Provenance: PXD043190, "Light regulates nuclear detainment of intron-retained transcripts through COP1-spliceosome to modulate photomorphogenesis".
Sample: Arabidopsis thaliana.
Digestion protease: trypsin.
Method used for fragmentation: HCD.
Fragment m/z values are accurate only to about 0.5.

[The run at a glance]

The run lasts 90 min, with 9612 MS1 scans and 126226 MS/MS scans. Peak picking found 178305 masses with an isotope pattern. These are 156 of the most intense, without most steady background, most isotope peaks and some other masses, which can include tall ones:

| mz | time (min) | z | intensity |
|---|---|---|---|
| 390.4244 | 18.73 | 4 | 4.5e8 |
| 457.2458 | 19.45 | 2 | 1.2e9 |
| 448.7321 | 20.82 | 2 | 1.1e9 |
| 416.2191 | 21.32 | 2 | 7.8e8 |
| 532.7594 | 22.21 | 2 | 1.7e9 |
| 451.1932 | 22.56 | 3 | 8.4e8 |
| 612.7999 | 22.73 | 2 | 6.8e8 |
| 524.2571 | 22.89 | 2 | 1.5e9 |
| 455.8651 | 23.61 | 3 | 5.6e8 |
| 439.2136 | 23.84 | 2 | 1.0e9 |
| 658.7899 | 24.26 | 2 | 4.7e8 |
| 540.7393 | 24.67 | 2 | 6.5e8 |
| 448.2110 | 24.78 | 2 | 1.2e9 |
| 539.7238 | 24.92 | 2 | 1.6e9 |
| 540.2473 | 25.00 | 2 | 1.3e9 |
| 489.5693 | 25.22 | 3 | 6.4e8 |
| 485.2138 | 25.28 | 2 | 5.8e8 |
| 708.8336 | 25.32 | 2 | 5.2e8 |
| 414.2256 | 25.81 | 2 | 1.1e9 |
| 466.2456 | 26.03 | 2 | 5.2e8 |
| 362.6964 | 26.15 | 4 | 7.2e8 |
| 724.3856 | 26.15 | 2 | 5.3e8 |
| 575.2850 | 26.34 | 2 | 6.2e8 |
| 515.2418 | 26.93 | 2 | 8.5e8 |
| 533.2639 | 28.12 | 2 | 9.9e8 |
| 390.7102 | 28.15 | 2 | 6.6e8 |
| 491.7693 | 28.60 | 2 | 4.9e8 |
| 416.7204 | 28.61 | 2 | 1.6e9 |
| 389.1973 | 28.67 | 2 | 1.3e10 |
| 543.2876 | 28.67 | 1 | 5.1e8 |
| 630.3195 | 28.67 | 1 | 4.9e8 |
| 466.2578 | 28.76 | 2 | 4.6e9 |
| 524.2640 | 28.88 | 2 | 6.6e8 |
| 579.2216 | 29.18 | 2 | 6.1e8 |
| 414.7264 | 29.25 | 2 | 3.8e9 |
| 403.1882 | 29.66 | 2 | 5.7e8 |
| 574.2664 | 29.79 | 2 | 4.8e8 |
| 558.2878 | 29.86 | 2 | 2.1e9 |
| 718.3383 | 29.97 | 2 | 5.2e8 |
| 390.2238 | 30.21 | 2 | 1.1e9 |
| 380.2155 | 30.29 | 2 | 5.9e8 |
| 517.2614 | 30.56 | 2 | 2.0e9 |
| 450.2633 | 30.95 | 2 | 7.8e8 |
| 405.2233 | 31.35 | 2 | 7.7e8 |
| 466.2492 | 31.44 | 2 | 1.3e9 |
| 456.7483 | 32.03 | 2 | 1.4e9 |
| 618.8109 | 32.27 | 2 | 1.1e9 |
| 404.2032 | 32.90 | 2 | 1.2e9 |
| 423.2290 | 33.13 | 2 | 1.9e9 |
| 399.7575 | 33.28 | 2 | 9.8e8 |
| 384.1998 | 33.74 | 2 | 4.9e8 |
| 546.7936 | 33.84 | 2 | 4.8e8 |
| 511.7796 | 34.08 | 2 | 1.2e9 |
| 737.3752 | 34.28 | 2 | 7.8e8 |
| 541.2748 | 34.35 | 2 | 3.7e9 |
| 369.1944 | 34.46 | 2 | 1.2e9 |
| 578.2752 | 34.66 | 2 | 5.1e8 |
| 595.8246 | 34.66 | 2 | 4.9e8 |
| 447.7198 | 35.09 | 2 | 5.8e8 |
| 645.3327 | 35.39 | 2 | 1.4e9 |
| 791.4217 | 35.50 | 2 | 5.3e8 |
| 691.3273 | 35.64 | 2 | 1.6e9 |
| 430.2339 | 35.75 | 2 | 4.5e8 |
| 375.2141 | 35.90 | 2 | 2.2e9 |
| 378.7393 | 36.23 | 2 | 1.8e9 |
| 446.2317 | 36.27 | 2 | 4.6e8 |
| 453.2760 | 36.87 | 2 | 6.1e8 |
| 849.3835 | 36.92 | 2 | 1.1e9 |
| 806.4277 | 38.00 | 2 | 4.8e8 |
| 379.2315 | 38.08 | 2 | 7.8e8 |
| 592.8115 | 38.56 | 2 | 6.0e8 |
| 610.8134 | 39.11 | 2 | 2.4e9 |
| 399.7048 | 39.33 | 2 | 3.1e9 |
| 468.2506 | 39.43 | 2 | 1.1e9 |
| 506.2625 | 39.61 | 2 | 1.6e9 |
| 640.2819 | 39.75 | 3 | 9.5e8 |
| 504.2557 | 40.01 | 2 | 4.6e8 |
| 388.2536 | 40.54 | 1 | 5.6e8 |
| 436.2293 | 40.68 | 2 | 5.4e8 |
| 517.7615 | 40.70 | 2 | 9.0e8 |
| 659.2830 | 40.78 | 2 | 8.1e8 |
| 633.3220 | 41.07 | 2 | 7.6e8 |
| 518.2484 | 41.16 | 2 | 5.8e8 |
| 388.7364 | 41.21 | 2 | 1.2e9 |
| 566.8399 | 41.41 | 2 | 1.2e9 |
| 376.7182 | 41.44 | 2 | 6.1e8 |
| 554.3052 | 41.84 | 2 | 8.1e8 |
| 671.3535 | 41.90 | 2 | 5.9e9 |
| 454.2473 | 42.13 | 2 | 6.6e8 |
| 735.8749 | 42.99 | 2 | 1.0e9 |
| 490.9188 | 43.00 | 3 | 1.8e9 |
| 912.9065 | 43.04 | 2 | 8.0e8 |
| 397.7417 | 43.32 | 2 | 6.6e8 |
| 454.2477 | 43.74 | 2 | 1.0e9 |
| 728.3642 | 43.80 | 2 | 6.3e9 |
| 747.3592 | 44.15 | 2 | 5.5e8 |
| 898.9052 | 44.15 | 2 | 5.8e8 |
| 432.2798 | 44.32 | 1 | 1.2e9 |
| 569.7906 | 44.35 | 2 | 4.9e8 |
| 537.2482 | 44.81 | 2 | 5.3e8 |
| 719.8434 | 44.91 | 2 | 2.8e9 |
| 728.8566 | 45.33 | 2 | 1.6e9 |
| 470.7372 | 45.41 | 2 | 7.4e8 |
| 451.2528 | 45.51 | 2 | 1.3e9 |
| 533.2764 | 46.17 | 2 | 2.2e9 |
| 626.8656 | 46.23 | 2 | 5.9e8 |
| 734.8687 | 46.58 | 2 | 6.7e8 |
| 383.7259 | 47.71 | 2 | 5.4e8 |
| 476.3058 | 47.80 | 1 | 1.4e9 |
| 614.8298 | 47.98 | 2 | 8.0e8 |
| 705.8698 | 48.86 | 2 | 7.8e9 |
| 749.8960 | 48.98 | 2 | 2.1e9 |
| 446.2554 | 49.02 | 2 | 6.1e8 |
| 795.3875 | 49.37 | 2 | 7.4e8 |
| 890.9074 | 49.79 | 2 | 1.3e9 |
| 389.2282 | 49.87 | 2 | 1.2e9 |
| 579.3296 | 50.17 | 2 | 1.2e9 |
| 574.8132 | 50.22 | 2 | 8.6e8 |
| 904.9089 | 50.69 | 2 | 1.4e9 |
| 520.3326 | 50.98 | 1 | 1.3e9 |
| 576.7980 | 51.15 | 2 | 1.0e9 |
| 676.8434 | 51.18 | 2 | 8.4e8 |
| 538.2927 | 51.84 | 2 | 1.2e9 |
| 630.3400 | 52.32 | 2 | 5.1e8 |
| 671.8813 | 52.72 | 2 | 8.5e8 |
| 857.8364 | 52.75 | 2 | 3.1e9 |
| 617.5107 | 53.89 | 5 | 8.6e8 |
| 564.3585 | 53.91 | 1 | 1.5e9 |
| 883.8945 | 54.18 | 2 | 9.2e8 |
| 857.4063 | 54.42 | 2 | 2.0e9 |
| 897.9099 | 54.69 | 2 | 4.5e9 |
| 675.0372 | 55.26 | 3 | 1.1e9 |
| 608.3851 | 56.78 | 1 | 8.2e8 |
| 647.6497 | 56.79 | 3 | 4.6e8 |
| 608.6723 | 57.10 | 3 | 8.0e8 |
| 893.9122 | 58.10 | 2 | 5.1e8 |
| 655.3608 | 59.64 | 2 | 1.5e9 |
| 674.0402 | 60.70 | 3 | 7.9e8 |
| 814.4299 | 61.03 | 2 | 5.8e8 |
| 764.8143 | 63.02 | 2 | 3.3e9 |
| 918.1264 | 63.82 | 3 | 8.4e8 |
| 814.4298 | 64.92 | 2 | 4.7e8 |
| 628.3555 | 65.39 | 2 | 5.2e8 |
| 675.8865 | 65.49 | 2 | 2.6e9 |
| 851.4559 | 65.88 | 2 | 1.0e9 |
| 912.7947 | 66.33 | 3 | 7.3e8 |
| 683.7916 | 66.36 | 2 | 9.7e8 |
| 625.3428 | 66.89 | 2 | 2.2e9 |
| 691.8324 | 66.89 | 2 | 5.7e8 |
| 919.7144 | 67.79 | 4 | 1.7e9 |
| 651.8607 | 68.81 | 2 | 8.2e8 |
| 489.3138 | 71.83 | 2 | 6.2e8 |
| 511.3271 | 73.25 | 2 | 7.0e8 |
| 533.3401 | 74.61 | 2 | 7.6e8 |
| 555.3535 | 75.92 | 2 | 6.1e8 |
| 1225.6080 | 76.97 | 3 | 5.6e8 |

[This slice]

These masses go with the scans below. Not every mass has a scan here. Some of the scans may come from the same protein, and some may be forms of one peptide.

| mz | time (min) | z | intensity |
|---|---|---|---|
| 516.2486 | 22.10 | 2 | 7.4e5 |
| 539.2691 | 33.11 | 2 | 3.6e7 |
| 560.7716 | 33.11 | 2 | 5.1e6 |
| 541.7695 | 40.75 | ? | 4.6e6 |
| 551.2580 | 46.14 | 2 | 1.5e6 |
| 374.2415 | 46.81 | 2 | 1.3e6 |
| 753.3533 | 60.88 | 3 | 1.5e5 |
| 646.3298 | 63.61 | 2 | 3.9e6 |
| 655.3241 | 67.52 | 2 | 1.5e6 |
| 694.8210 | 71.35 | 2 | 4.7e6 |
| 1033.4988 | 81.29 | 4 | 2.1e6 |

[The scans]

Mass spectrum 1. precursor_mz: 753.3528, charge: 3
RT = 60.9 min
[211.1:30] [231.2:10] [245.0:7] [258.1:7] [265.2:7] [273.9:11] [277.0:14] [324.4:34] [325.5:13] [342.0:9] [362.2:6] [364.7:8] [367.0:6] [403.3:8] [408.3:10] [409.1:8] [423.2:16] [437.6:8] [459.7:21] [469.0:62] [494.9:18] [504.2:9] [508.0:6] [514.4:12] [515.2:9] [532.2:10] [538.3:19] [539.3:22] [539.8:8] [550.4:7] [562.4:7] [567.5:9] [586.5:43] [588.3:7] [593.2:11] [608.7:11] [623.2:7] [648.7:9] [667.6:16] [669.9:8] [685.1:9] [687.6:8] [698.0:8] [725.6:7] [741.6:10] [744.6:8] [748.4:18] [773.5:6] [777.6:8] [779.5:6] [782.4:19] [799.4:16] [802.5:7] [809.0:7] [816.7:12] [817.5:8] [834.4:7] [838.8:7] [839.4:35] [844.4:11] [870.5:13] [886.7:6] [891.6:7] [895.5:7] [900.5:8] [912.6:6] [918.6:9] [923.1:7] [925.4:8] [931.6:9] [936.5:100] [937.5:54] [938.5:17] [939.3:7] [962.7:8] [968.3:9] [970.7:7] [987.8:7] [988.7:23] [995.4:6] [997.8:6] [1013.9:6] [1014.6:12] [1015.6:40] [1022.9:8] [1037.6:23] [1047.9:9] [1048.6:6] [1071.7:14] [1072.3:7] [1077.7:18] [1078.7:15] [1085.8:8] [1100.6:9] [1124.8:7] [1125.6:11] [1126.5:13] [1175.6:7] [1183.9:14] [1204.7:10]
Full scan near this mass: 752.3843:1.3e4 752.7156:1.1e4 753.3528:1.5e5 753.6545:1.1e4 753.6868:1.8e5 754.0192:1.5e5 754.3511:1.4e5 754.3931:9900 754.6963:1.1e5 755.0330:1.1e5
Peaks accounted for: {"y3 +FEK": 423.2, "y4 +D": 538.3, "y5 +E": 667.6, "y6 +D": 782.4, "y7 +G": 839.4, "y8 +P": 936.5, "y8++": 469.0, "y9 +T": 1037.6, "y10 +S": 1124.8, "y16++": 886.7, "y17++ +Y": 968.3, "b2 +PL": 211.1, "b3 +I": 324.4, "b5 +YV": 586.5, "b6 +T": 687.6, "b7 +E": 816.7, "b9 +NG": 987.8, "y18-H2O++": 1015.6, "b8-H2O": 912.6, "b9-NH3": 970.7, "b17++ or y8-H2O": 918.6, "y8 M+1": 937.5}
Call: PLIYVTENGFSTPGDEDFEK (almost certain)
Protein: Myrosinase 1 (TGG1, P37702)

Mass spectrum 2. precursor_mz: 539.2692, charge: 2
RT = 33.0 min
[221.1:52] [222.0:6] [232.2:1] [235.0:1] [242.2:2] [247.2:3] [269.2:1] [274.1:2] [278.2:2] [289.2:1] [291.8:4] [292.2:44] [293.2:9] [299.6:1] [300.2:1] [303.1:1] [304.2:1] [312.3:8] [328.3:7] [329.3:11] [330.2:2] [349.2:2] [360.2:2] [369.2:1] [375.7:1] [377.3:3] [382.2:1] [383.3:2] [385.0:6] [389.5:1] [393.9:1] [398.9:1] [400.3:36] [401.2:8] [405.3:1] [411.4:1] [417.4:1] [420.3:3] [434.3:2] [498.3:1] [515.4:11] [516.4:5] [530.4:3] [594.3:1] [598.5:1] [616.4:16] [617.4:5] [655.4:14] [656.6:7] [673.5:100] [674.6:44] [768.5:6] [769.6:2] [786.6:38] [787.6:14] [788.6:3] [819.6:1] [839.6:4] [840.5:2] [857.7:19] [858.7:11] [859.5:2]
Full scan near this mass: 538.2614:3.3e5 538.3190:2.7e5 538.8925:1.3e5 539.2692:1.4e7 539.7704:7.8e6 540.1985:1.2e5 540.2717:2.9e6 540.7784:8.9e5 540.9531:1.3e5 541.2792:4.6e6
Peaks accounted for: {"y3 +PGR": 329.3, "y4 +A": 400.3, "y5 +D": 515.4, "y6 +T": 616.4, "y7 +G": 673.5, "y8 +L": 786.6, "y9 +A": 857.7, "b2 +GY": 221.1, "b3 +A": 292.2, "y3-NH3": 312.3, "y7-H2O": 655.4, "y8-H2O": 768.5, "y9-H2O": 839.6, "y9-H2O++": 420.3, "a4": 377.3, "parent-H2O++": 530.4, "y4 M+1": 401.2, "y5 M+1": 516.4, "y6 M+1": 617.4, "y7-H2O M+1": 656.6, "y7 M+1": 674.6, "y8 M+1": 787.6, "y9 M+1": 858.7}
Call: GYALGTDAPGR (almost certain)
Protein: Myrosinase 1 (TGG1, P37702) (or a close relative)

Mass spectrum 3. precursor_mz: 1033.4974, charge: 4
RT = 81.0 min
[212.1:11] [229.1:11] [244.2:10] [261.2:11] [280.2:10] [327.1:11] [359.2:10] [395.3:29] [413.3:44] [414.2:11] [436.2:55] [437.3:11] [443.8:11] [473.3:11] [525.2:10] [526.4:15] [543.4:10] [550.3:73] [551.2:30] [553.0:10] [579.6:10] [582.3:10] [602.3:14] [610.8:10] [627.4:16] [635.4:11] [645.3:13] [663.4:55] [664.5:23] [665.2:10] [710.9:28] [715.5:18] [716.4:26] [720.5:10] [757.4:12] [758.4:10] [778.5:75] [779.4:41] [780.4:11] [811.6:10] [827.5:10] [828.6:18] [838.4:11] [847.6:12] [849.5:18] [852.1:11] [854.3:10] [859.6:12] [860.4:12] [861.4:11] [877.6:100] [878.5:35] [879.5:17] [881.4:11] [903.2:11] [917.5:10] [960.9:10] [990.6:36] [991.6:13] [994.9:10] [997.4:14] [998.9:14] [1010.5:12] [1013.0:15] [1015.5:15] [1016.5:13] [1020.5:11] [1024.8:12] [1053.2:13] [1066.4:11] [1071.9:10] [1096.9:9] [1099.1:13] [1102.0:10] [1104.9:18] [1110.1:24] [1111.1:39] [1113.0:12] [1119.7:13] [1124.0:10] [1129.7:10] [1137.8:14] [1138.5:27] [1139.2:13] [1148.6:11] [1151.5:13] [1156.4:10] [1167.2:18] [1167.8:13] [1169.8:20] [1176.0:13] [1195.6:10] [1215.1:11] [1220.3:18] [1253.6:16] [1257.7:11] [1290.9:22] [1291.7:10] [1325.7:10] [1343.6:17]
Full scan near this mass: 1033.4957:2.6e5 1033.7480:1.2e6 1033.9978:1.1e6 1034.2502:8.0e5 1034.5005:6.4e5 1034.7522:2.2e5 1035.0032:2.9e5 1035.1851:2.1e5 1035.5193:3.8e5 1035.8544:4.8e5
Peaks accounted for: -
Call: unknown

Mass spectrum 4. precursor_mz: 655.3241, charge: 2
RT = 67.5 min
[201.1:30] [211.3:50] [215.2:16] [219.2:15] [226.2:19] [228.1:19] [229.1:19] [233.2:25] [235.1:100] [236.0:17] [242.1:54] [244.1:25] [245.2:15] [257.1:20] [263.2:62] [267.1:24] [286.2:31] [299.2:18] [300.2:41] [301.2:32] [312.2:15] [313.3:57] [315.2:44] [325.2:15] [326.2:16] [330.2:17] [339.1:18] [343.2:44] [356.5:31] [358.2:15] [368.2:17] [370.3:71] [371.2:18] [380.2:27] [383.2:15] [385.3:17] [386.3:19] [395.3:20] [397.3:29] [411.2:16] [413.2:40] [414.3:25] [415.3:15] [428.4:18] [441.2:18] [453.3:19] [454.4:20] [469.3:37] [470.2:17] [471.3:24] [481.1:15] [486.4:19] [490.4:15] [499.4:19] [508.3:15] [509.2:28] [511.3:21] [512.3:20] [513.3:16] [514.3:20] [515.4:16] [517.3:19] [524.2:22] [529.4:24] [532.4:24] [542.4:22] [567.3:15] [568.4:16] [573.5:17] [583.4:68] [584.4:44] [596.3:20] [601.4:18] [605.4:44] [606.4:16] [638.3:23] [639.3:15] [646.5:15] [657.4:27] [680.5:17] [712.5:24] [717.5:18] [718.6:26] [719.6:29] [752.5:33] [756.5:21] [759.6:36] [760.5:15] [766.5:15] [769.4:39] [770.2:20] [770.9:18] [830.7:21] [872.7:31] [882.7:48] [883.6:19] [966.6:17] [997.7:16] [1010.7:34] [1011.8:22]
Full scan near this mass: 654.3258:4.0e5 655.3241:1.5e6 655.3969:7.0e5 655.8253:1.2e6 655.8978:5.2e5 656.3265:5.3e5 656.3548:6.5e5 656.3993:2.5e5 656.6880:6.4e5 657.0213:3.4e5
Peaks accounted for: {"y2 +FF": 313.3, "b2 +IQ": 242.1, "b3 +Q": 370.3, "b4 +V": 469.3, "b6 +DQ": 712.5, "b7 +G": 769.4, "parent-H2O++": 646.5, "b3 M+1": 371.2}
Call: IQQVDQGIDFF (highly likely)
Protein: 60S ribosomal export protein NMD3 (AT9943_LOCUS6298, A0A7G2EB84)

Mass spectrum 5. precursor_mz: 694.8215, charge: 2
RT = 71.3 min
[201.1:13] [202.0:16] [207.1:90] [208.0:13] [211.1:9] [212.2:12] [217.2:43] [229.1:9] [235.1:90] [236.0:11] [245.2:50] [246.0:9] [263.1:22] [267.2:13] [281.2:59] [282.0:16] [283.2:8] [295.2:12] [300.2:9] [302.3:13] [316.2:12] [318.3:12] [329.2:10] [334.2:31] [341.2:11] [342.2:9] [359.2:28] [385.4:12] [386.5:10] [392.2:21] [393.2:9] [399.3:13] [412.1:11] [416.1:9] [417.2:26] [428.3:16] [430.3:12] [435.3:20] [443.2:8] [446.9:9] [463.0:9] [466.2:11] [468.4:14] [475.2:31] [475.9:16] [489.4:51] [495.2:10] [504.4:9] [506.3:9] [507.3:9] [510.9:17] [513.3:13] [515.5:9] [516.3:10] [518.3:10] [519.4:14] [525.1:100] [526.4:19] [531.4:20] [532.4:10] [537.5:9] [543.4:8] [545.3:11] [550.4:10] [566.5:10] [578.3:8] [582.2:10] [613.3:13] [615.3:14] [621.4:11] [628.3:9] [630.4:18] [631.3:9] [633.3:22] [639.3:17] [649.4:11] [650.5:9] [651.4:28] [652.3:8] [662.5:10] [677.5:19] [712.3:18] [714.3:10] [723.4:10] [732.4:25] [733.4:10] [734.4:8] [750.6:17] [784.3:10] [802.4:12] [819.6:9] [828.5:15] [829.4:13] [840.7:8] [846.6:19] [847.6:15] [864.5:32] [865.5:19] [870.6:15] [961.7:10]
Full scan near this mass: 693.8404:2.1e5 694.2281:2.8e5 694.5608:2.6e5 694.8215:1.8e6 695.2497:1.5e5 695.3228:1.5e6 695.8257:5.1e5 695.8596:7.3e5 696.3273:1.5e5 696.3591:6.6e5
Peaks accounted for: {"y2 +FD": 281.2, "y3 +F": 428.3, "y4 +P": 525.1, "y5 +N": 639.3, "b2 +SF": 235.1, "b3 +V": 334.2, "b4 +T": 435.3, "b6 +TD": 651.4, "b8 +VN": 864.5, "y2-H2O": 263.1, "b2-H2O": 217.2, "b3-H2O": 316.2, "b4-H2O": 417.2, "b5-H2O": 518.3, "b6-H2O": 633.3, "b7-H2O": 732.4, "a2": 207.1, "b6 M+1": 652.3, "b7-H2O M+1": 733.4, "b8 M+1": 865.5}
Call: SFVTTDVNPFFD (almost certain)
Protein: Leucine--tRNA ligase, cytoplasmic (At1g09620, F4I116)

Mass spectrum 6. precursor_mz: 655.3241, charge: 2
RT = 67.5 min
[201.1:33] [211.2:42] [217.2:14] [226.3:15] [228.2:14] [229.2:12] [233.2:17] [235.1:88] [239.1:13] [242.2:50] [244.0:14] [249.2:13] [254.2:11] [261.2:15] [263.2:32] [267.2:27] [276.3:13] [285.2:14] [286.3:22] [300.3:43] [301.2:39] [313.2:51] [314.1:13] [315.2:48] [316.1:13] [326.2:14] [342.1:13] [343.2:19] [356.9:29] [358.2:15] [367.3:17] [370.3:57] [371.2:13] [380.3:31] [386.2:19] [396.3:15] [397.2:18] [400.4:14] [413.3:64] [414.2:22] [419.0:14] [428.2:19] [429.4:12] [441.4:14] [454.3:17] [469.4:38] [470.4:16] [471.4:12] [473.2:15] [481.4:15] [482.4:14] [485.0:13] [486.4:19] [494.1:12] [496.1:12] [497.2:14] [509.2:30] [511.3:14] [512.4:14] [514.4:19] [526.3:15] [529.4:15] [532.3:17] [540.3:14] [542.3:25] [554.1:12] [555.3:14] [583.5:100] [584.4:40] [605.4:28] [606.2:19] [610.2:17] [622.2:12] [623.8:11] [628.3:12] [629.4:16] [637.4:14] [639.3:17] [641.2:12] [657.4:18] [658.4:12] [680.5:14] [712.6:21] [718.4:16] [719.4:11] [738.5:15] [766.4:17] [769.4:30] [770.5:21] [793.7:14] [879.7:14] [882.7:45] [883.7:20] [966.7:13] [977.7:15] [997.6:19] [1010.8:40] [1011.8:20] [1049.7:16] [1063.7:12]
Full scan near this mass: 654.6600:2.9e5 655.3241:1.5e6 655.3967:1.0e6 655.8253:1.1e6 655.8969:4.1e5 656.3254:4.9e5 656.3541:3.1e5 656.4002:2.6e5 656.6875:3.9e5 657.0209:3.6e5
The same precursor as scan 4 and at about the same time. Recurring here: scan 4's b2, b3, b4, b7 and y2.
Peaks accounted for: {"y2 +FF": 313.2, "y3 +D": 428.2, "b2 +IQ": 242.2, "b3 +Q": 370.3, "b4 +V": 469.4, "b7 +DQG": 769.4, "b8 +I": 882.7, "b9 +D": 997.6, "b3 M+1": 371.2, "b4 M+1": 470.4, "b8 M+1": 883.7}
Call: IQQVDQGIDFF (more likely than not)
Protein: 60S ribosomal export protein NMD3 (AT9943_LOCUS6298, A0A7G2EB84), if the peptide is right

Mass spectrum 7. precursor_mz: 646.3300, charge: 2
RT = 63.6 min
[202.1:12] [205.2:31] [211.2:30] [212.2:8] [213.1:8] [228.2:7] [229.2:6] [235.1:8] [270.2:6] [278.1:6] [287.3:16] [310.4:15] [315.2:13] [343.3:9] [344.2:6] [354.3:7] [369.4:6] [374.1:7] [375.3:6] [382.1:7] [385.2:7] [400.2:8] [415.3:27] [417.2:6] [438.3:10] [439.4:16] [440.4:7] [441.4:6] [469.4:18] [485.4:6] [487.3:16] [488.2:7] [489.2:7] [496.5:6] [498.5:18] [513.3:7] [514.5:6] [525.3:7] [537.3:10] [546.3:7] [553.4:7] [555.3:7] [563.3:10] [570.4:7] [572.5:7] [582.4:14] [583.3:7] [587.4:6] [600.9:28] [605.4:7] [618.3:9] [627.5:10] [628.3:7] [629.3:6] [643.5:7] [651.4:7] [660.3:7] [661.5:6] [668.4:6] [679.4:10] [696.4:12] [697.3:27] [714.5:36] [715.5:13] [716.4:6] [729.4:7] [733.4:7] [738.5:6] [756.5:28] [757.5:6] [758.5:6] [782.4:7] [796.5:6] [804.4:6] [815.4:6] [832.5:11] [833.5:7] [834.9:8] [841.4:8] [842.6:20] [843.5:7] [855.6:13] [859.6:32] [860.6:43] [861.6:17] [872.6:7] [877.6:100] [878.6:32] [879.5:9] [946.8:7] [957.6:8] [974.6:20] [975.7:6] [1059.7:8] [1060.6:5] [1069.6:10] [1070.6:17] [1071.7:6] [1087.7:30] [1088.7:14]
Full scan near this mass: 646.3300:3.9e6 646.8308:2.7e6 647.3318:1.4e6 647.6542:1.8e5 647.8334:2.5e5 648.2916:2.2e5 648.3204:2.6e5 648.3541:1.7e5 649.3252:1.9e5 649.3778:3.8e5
Peaks accounted for: {"y2 +VS": 205.2, "y4 +PL": 415.3, "b3 +SGG": 202.1, "b4 +L": 315.2, "b6 +GD": 487.3, "b8 +LN": 714.5, "b9 +Y": 877.6, "b10 +P": 974.6, "b11 +L": 1087.7, "b5-H2O": 354.3, "b6-H2O": 469.4, "b7-H2O": 582.4, "b8-H2O": 696.4, "b8-NH3": 697.3, "b9-H2O": 859.6, "b9-NH3": 860.6, "b10-NH3": 957.6, "b11-H2O": 1069.6, "b11-NH3": 1070.6, "a4": 287.3, "a11": 1059.7, "b6 M+1": 488.2, "b8 M+1": 715.5, "b9-NH3 M+1": 861.6, "b9 M+1": 878.6, "b10 M+1": 975.7, "b11-NH3 M+1": 1071.7, "b11 M+1": 1088.7}
Call: SGGLGDLNYPLVS (almost certain)
Protein: 2-Cys peroxiredoxin BAS1-like, chloroplastic (At5g06290, Q9C5R8)

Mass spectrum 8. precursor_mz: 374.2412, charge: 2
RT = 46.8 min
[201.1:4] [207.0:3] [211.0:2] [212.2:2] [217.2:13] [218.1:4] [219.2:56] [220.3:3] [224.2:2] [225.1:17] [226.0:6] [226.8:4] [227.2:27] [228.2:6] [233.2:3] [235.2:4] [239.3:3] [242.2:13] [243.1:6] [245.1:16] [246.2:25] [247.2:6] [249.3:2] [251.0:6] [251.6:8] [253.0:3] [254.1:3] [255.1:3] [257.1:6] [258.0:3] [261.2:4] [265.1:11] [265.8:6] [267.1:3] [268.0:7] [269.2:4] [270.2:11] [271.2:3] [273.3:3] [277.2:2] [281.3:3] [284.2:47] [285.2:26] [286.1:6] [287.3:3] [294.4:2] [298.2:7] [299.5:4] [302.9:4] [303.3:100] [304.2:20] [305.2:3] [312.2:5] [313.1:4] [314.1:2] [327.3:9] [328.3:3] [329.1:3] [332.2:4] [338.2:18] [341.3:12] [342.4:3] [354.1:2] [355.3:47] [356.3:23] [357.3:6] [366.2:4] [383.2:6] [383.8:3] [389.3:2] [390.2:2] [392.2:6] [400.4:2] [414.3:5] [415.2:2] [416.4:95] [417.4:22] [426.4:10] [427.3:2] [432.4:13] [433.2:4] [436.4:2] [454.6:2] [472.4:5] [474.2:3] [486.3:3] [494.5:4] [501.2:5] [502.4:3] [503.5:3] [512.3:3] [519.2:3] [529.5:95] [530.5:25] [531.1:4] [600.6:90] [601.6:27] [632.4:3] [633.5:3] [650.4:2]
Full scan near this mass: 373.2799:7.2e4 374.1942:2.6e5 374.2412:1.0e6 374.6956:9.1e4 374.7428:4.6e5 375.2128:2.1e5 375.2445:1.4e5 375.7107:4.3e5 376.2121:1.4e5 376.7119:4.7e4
Peaks accounted for: {"y2 +VK": 246.2, "y3 +G": 303.3, "y4 +I": 416.4, "y5 +I": 529.5, "y6 +A": 600.6, "b2 +FA": 219.2, "b3 +I": 332.2, "y4 M+1": 417.4, "y5 M+1": 530.5, "y6 M+1": 601.6}
Call: FAIIGVK (almost certain)
Protein: Fatty-acid-binding protein 3, chloroplastic (FAP3, Q9C8L2)

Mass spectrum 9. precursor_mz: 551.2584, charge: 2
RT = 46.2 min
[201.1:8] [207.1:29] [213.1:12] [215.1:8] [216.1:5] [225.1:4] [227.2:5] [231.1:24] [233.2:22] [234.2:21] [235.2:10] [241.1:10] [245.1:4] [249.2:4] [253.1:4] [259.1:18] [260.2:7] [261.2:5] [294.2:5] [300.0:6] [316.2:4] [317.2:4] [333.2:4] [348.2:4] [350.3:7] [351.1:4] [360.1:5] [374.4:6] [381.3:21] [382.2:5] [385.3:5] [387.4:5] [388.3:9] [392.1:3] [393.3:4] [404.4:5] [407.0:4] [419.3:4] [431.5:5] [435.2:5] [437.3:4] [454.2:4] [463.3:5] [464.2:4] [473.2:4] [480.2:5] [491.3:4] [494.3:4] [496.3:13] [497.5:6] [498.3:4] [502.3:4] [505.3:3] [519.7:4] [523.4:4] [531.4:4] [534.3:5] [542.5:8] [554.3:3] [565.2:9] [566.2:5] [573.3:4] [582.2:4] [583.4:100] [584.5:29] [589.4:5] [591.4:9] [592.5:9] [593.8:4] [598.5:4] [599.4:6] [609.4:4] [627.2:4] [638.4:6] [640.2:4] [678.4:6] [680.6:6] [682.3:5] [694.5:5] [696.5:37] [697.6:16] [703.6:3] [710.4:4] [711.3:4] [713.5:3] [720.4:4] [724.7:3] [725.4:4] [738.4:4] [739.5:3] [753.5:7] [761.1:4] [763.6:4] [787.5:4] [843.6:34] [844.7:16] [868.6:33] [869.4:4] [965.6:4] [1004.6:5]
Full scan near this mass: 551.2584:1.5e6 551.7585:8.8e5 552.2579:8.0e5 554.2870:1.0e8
Peaks accounted for: {"y3 +FSK": 381.3, "y4 +D": 496.3, "y5 +S": 583.4, "y6 +I": 696.5, "y7 +F": 843.6, "b2 +EE": 259.1, "b7": 868.6, "b2-H2O": 241.1, "b3-H2O": 388.3, "a2": 231.1, "parent-H2O++": 542.5, "y3 M+1": 382.2, "y5 M+1": 584.5, "y6 M+1": 697.6, "y7 M+1": 844.7, "b7 M+1": 869.4}
Call: EEFISDFSK (almost certain)
Protein: Phosphoethanolamine N-methyltransferase 3 (NMT3, Q9C6B9)

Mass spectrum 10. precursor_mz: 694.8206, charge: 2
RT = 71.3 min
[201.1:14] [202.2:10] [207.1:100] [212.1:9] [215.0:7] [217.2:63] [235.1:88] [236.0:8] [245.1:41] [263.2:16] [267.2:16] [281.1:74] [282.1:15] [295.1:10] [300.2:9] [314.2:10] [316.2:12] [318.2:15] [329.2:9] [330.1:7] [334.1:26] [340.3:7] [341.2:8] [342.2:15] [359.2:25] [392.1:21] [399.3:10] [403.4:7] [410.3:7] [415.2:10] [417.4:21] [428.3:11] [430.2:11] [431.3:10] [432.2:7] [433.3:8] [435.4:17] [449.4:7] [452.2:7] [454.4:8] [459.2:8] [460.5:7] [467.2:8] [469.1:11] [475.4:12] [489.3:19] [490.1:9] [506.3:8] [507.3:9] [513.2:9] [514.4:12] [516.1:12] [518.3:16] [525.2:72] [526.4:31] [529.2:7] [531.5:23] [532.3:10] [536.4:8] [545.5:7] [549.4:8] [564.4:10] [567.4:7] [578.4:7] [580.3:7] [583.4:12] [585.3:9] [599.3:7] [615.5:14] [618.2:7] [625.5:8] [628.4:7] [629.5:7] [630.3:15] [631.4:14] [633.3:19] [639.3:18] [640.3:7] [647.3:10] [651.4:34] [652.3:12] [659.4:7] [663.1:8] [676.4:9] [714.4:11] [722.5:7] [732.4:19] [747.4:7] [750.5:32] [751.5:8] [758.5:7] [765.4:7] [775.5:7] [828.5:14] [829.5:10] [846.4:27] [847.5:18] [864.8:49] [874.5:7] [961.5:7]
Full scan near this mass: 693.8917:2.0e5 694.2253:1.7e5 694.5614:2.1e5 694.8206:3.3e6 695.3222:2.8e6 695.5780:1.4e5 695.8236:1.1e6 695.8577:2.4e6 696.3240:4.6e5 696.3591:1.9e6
Same precursor as scan 5 and at about the same time. Recurring here: that scan's b2, b3, b4, b6, y2, y3, y4 and y5.
Peaks accounted for: {"y2 +FD": 281.1, "y3 +F": 428.3, "y4 +P": 525.2, "y5 +N": 639.3, "b2 +SF": 235.1, "b3 +V": 334.1, "b4 +T": 435.4, "b5 +T": 536.4, "b6 +D": 651.4, "b7 +V": 750.5, "b9 +NP": 961.5, "y2-H2O": 263.2, "y3-H2O": 410.3, "b2-H2O": 217.2, "b3-H2O": 316.2, "b5-H2O": 518.3, "b6-H2O": 633.3, "b7-H2O": 732.4, "b8-H2O": 846.4, "a2": 207.1, "y5 M+1": 640.3, "b6 M+1": 652.3, "b7 M+1": 751.5, "b8-H2O M+1": 847.5}
Call: SFVTTDVNPFFD (almost certain)
Protein: Leucine--tRNA ligase, cytoplasmic (At1g09620, F4I116)

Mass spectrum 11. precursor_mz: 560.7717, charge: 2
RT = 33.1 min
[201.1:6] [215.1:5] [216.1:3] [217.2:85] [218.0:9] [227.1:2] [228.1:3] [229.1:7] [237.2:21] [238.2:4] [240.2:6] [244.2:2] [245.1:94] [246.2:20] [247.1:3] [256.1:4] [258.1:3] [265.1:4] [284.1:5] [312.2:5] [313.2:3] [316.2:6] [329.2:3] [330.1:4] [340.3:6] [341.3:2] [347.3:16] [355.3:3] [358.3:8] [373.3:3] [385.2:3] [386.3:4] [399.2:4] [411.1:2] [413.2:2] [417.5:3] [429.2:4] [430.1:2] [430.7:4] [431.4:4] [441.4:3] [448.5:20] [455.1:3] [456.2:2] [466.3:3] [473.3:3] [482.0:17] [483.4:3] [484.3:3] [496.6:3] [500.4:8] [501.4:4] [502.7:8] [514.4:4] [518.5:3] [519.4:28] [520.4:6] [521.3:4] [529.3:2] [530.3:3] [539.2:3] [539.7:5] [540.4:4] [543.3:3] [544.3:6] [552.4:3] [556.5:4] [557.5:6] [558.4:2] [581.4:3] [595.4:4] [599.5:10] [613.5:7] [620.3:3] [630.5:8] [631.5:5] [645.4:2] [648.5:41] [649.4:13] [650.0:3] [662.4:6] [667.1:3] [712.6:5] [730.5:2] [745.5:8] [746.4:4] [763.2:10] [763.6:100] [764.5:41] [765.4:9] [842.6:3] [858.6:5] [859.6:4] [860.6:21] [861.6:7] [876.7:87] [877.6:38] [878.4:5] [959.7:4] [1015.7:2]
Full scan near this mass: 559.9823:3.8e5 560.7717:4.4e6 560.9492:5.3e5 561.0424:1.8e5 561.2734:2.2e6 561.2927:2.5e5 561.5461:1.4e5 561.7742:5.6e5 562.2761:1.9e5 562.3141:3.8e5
Peaks accounted for: {"y3 +TVK": 347.3, "y4 +T": 448.5, "y5 +A": 519.4, "y6 +E": 648.5, "y7 +D": 763.6, "y8 +L": 876.7, "b2 +DE": 245.1, "b3 +L": 358.3, "b4 +D": 473.3, "y6-H2O": 630.5, "b2-H2O": 227.1, "b3-H2O": 340.3, "a2": 217.2, "y5 M+1": 520.4, "y6 M+1": 649.4, "y7 M+1": 764.5, "y8 M+1": 877.6}
Call: DELDEATTVK (almost certain)
Protein: Vacuolar sorting protein 18 (VPS18, F4IDS7)

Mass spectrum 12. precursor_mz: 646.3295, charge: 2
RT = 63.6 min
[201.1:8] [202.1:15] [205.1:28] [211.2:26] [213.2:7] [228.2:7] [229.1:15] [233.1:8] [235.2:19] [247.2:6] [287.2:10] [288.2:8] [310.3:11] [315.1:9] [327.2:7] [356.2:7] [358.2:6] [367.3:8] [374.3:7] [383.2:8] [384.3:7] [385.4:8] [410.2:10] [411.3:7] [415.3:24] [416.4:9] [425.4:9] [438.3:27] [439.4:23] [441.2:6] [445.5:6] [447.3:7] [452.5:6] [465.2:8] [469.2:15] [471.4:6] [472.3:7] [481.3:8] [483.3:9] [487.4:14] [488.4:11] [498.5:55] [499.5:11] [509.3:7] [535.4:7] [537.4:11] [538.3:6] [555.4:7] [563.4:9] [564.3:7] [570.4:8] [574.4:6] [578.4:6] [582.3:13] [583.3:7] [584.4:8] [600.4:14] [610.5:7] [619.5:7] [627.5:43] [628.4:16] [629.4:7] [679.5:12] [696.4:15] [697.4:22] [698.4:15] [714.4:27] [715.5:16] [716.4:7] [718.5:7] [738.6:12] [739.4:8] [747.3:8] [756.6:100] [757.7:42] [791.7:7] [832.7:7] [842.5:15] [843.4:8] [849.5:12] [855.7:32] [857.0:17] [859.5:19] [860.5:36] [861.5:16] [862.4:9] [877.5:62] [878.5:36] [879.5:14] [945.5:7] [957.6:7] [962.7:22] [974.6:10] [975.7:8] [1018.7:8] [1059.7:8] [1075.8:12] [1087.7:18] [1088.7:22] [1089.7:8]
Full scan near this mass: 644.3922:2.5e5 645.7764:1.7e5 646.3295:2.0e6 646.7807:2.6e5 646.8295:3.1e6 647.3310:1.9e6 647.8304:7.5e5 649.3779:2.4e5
The same precursor as scan 7 and at about the same time. The peaks in common include that scan's b3, b6, b8, b9, b10, b11, y2 and y4.
Peaks accounted for: {"y2 +VS": 205.1, "y4 +PL": 415.3, "y5 +Y": 578.4, "b3 +SGG": 202.1, "b6 +LGD": 487.4, "b7 +L": 600.4, "b8 +N": 714.4, "b9 +Y": 877.5, "b10 +P": 974.6, "b11 +L": 1087.7, "b6-H2O": 469.2, "b7-H2O": 582.3, "b8-H2O": 696.4, "b8-NH3": 697.4, "b9-H2O": 859.5, "b10-NH3": 957.6, "a4": 287.2, "a9": 849.5, "a11": 1059.7, "y4 M+1": 416.4, "b8 M+1": 715.5, "b9 M+1": 878.5}
Call: SGGLGDLNYPLVS (almost certain)
Protein: 2-Cys peroxiredoxin BAS1-like, chloroplastic (At5g06290, Q9C5R8)

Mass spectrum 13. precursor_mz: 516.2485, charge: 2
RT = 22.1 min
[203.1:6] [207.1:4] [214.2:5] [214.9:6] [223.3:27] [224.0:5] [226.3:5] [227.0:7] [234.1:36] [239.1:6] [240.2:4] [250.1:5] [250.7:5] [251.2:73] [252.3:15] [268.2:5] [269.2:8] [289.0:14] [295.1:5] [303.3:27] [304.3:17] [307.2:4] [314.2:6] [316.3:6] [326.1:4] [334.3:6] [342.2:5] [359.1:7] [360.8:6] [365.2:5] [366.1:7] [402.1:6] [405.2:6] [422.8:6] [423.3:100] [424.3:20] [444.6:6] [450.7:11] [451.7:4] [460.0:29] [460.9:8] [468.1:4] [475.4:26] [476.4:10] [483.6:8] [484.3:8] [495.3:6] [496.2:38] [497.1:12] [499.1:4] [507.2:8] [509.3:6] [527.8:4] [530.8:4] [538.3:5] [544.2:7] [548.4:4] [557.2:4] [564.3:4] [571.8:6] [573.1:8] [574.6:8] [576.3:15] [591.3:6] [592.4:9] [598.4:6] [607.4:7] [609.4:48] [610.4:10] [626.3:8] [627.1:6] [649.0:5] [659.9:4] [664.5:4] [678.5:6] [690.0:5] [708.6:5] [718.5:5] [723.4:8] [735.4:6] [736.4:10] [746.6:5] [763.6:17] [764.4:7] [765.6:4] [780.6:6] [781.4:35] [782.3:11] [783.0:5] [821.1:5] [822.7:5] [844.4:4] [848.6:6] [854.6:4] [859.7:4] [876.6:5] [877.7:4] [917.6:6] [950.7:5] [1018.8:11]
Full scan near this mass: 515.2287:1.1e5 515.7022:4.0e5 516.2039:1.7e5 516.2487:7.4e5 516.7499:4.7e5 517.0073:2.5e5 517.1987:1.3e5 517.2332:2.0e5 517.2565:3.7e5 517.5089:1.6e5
Peaks accounted for: {"y2 +IH": 269.2, "y4 +PG": 423.3, "y5 +D": 538.3, "y7 +NE": 781.4, "y8++ +H": 460.0, "b2 +LH": 251.2, "b3 +N": 365.2, "b5 +ED": 609.4, "b8 +PGI": 876.6, "a2": 223.3, "y4 M+1": 424.3, "b5 M+1": 610.4, "y7 M+1": 782.3}
Call: LHNEDPGIH (almost certain)
Protein: Vacuolar sorting protein 18 (VPS18, F4IDS7)

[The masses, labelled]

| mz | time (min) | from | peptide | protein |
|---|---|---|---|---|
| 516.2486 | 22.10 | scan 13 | LHNEDPGIH | VPS18 |
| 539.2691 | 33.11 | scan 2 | GYALGTDAPGR | TGG1 (or a close relative) |
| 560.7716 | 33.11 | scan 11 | DELDEATTVK | VPS18 |
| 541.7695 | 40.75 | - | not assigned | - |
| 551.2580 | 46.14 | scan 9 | EEFISDFSK | NMT3 |
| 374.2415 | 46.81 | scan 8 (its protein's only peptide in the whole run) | FAIIGVK | FAP3 (rests on one peptide) |
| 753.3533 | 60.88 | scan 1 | PLIYVTENGFSTPGDEDFEK | TGG1 |
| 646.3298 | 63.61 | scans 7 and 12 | SGGLGDLNYPLVS | At5g06290 |
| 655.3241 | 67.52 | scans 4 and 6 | IQQVDQGIDFF | 60S ribosomal export protein NMD3 (A0A7G2EB84) |
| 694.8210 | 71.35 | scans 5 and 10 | SFVTTDVNPFFD | At1g09620 |
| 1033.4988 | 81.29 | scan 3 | not assigned | - |

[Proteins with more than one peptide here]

- Scans 1 and 2: 2 peptides of Myrosinase 1 (TGG1, P37702). These scans cover residues 213-223 and 414-433 of its 541 residues. 1 of the peptides could also come from a close relative.
- Scans 11 and 13: 2 peptides of Vacuolar sorting protein 18 (VPS18, F4IDS7). These scans cover residues 507-516 and 628-636 of its 988 residues.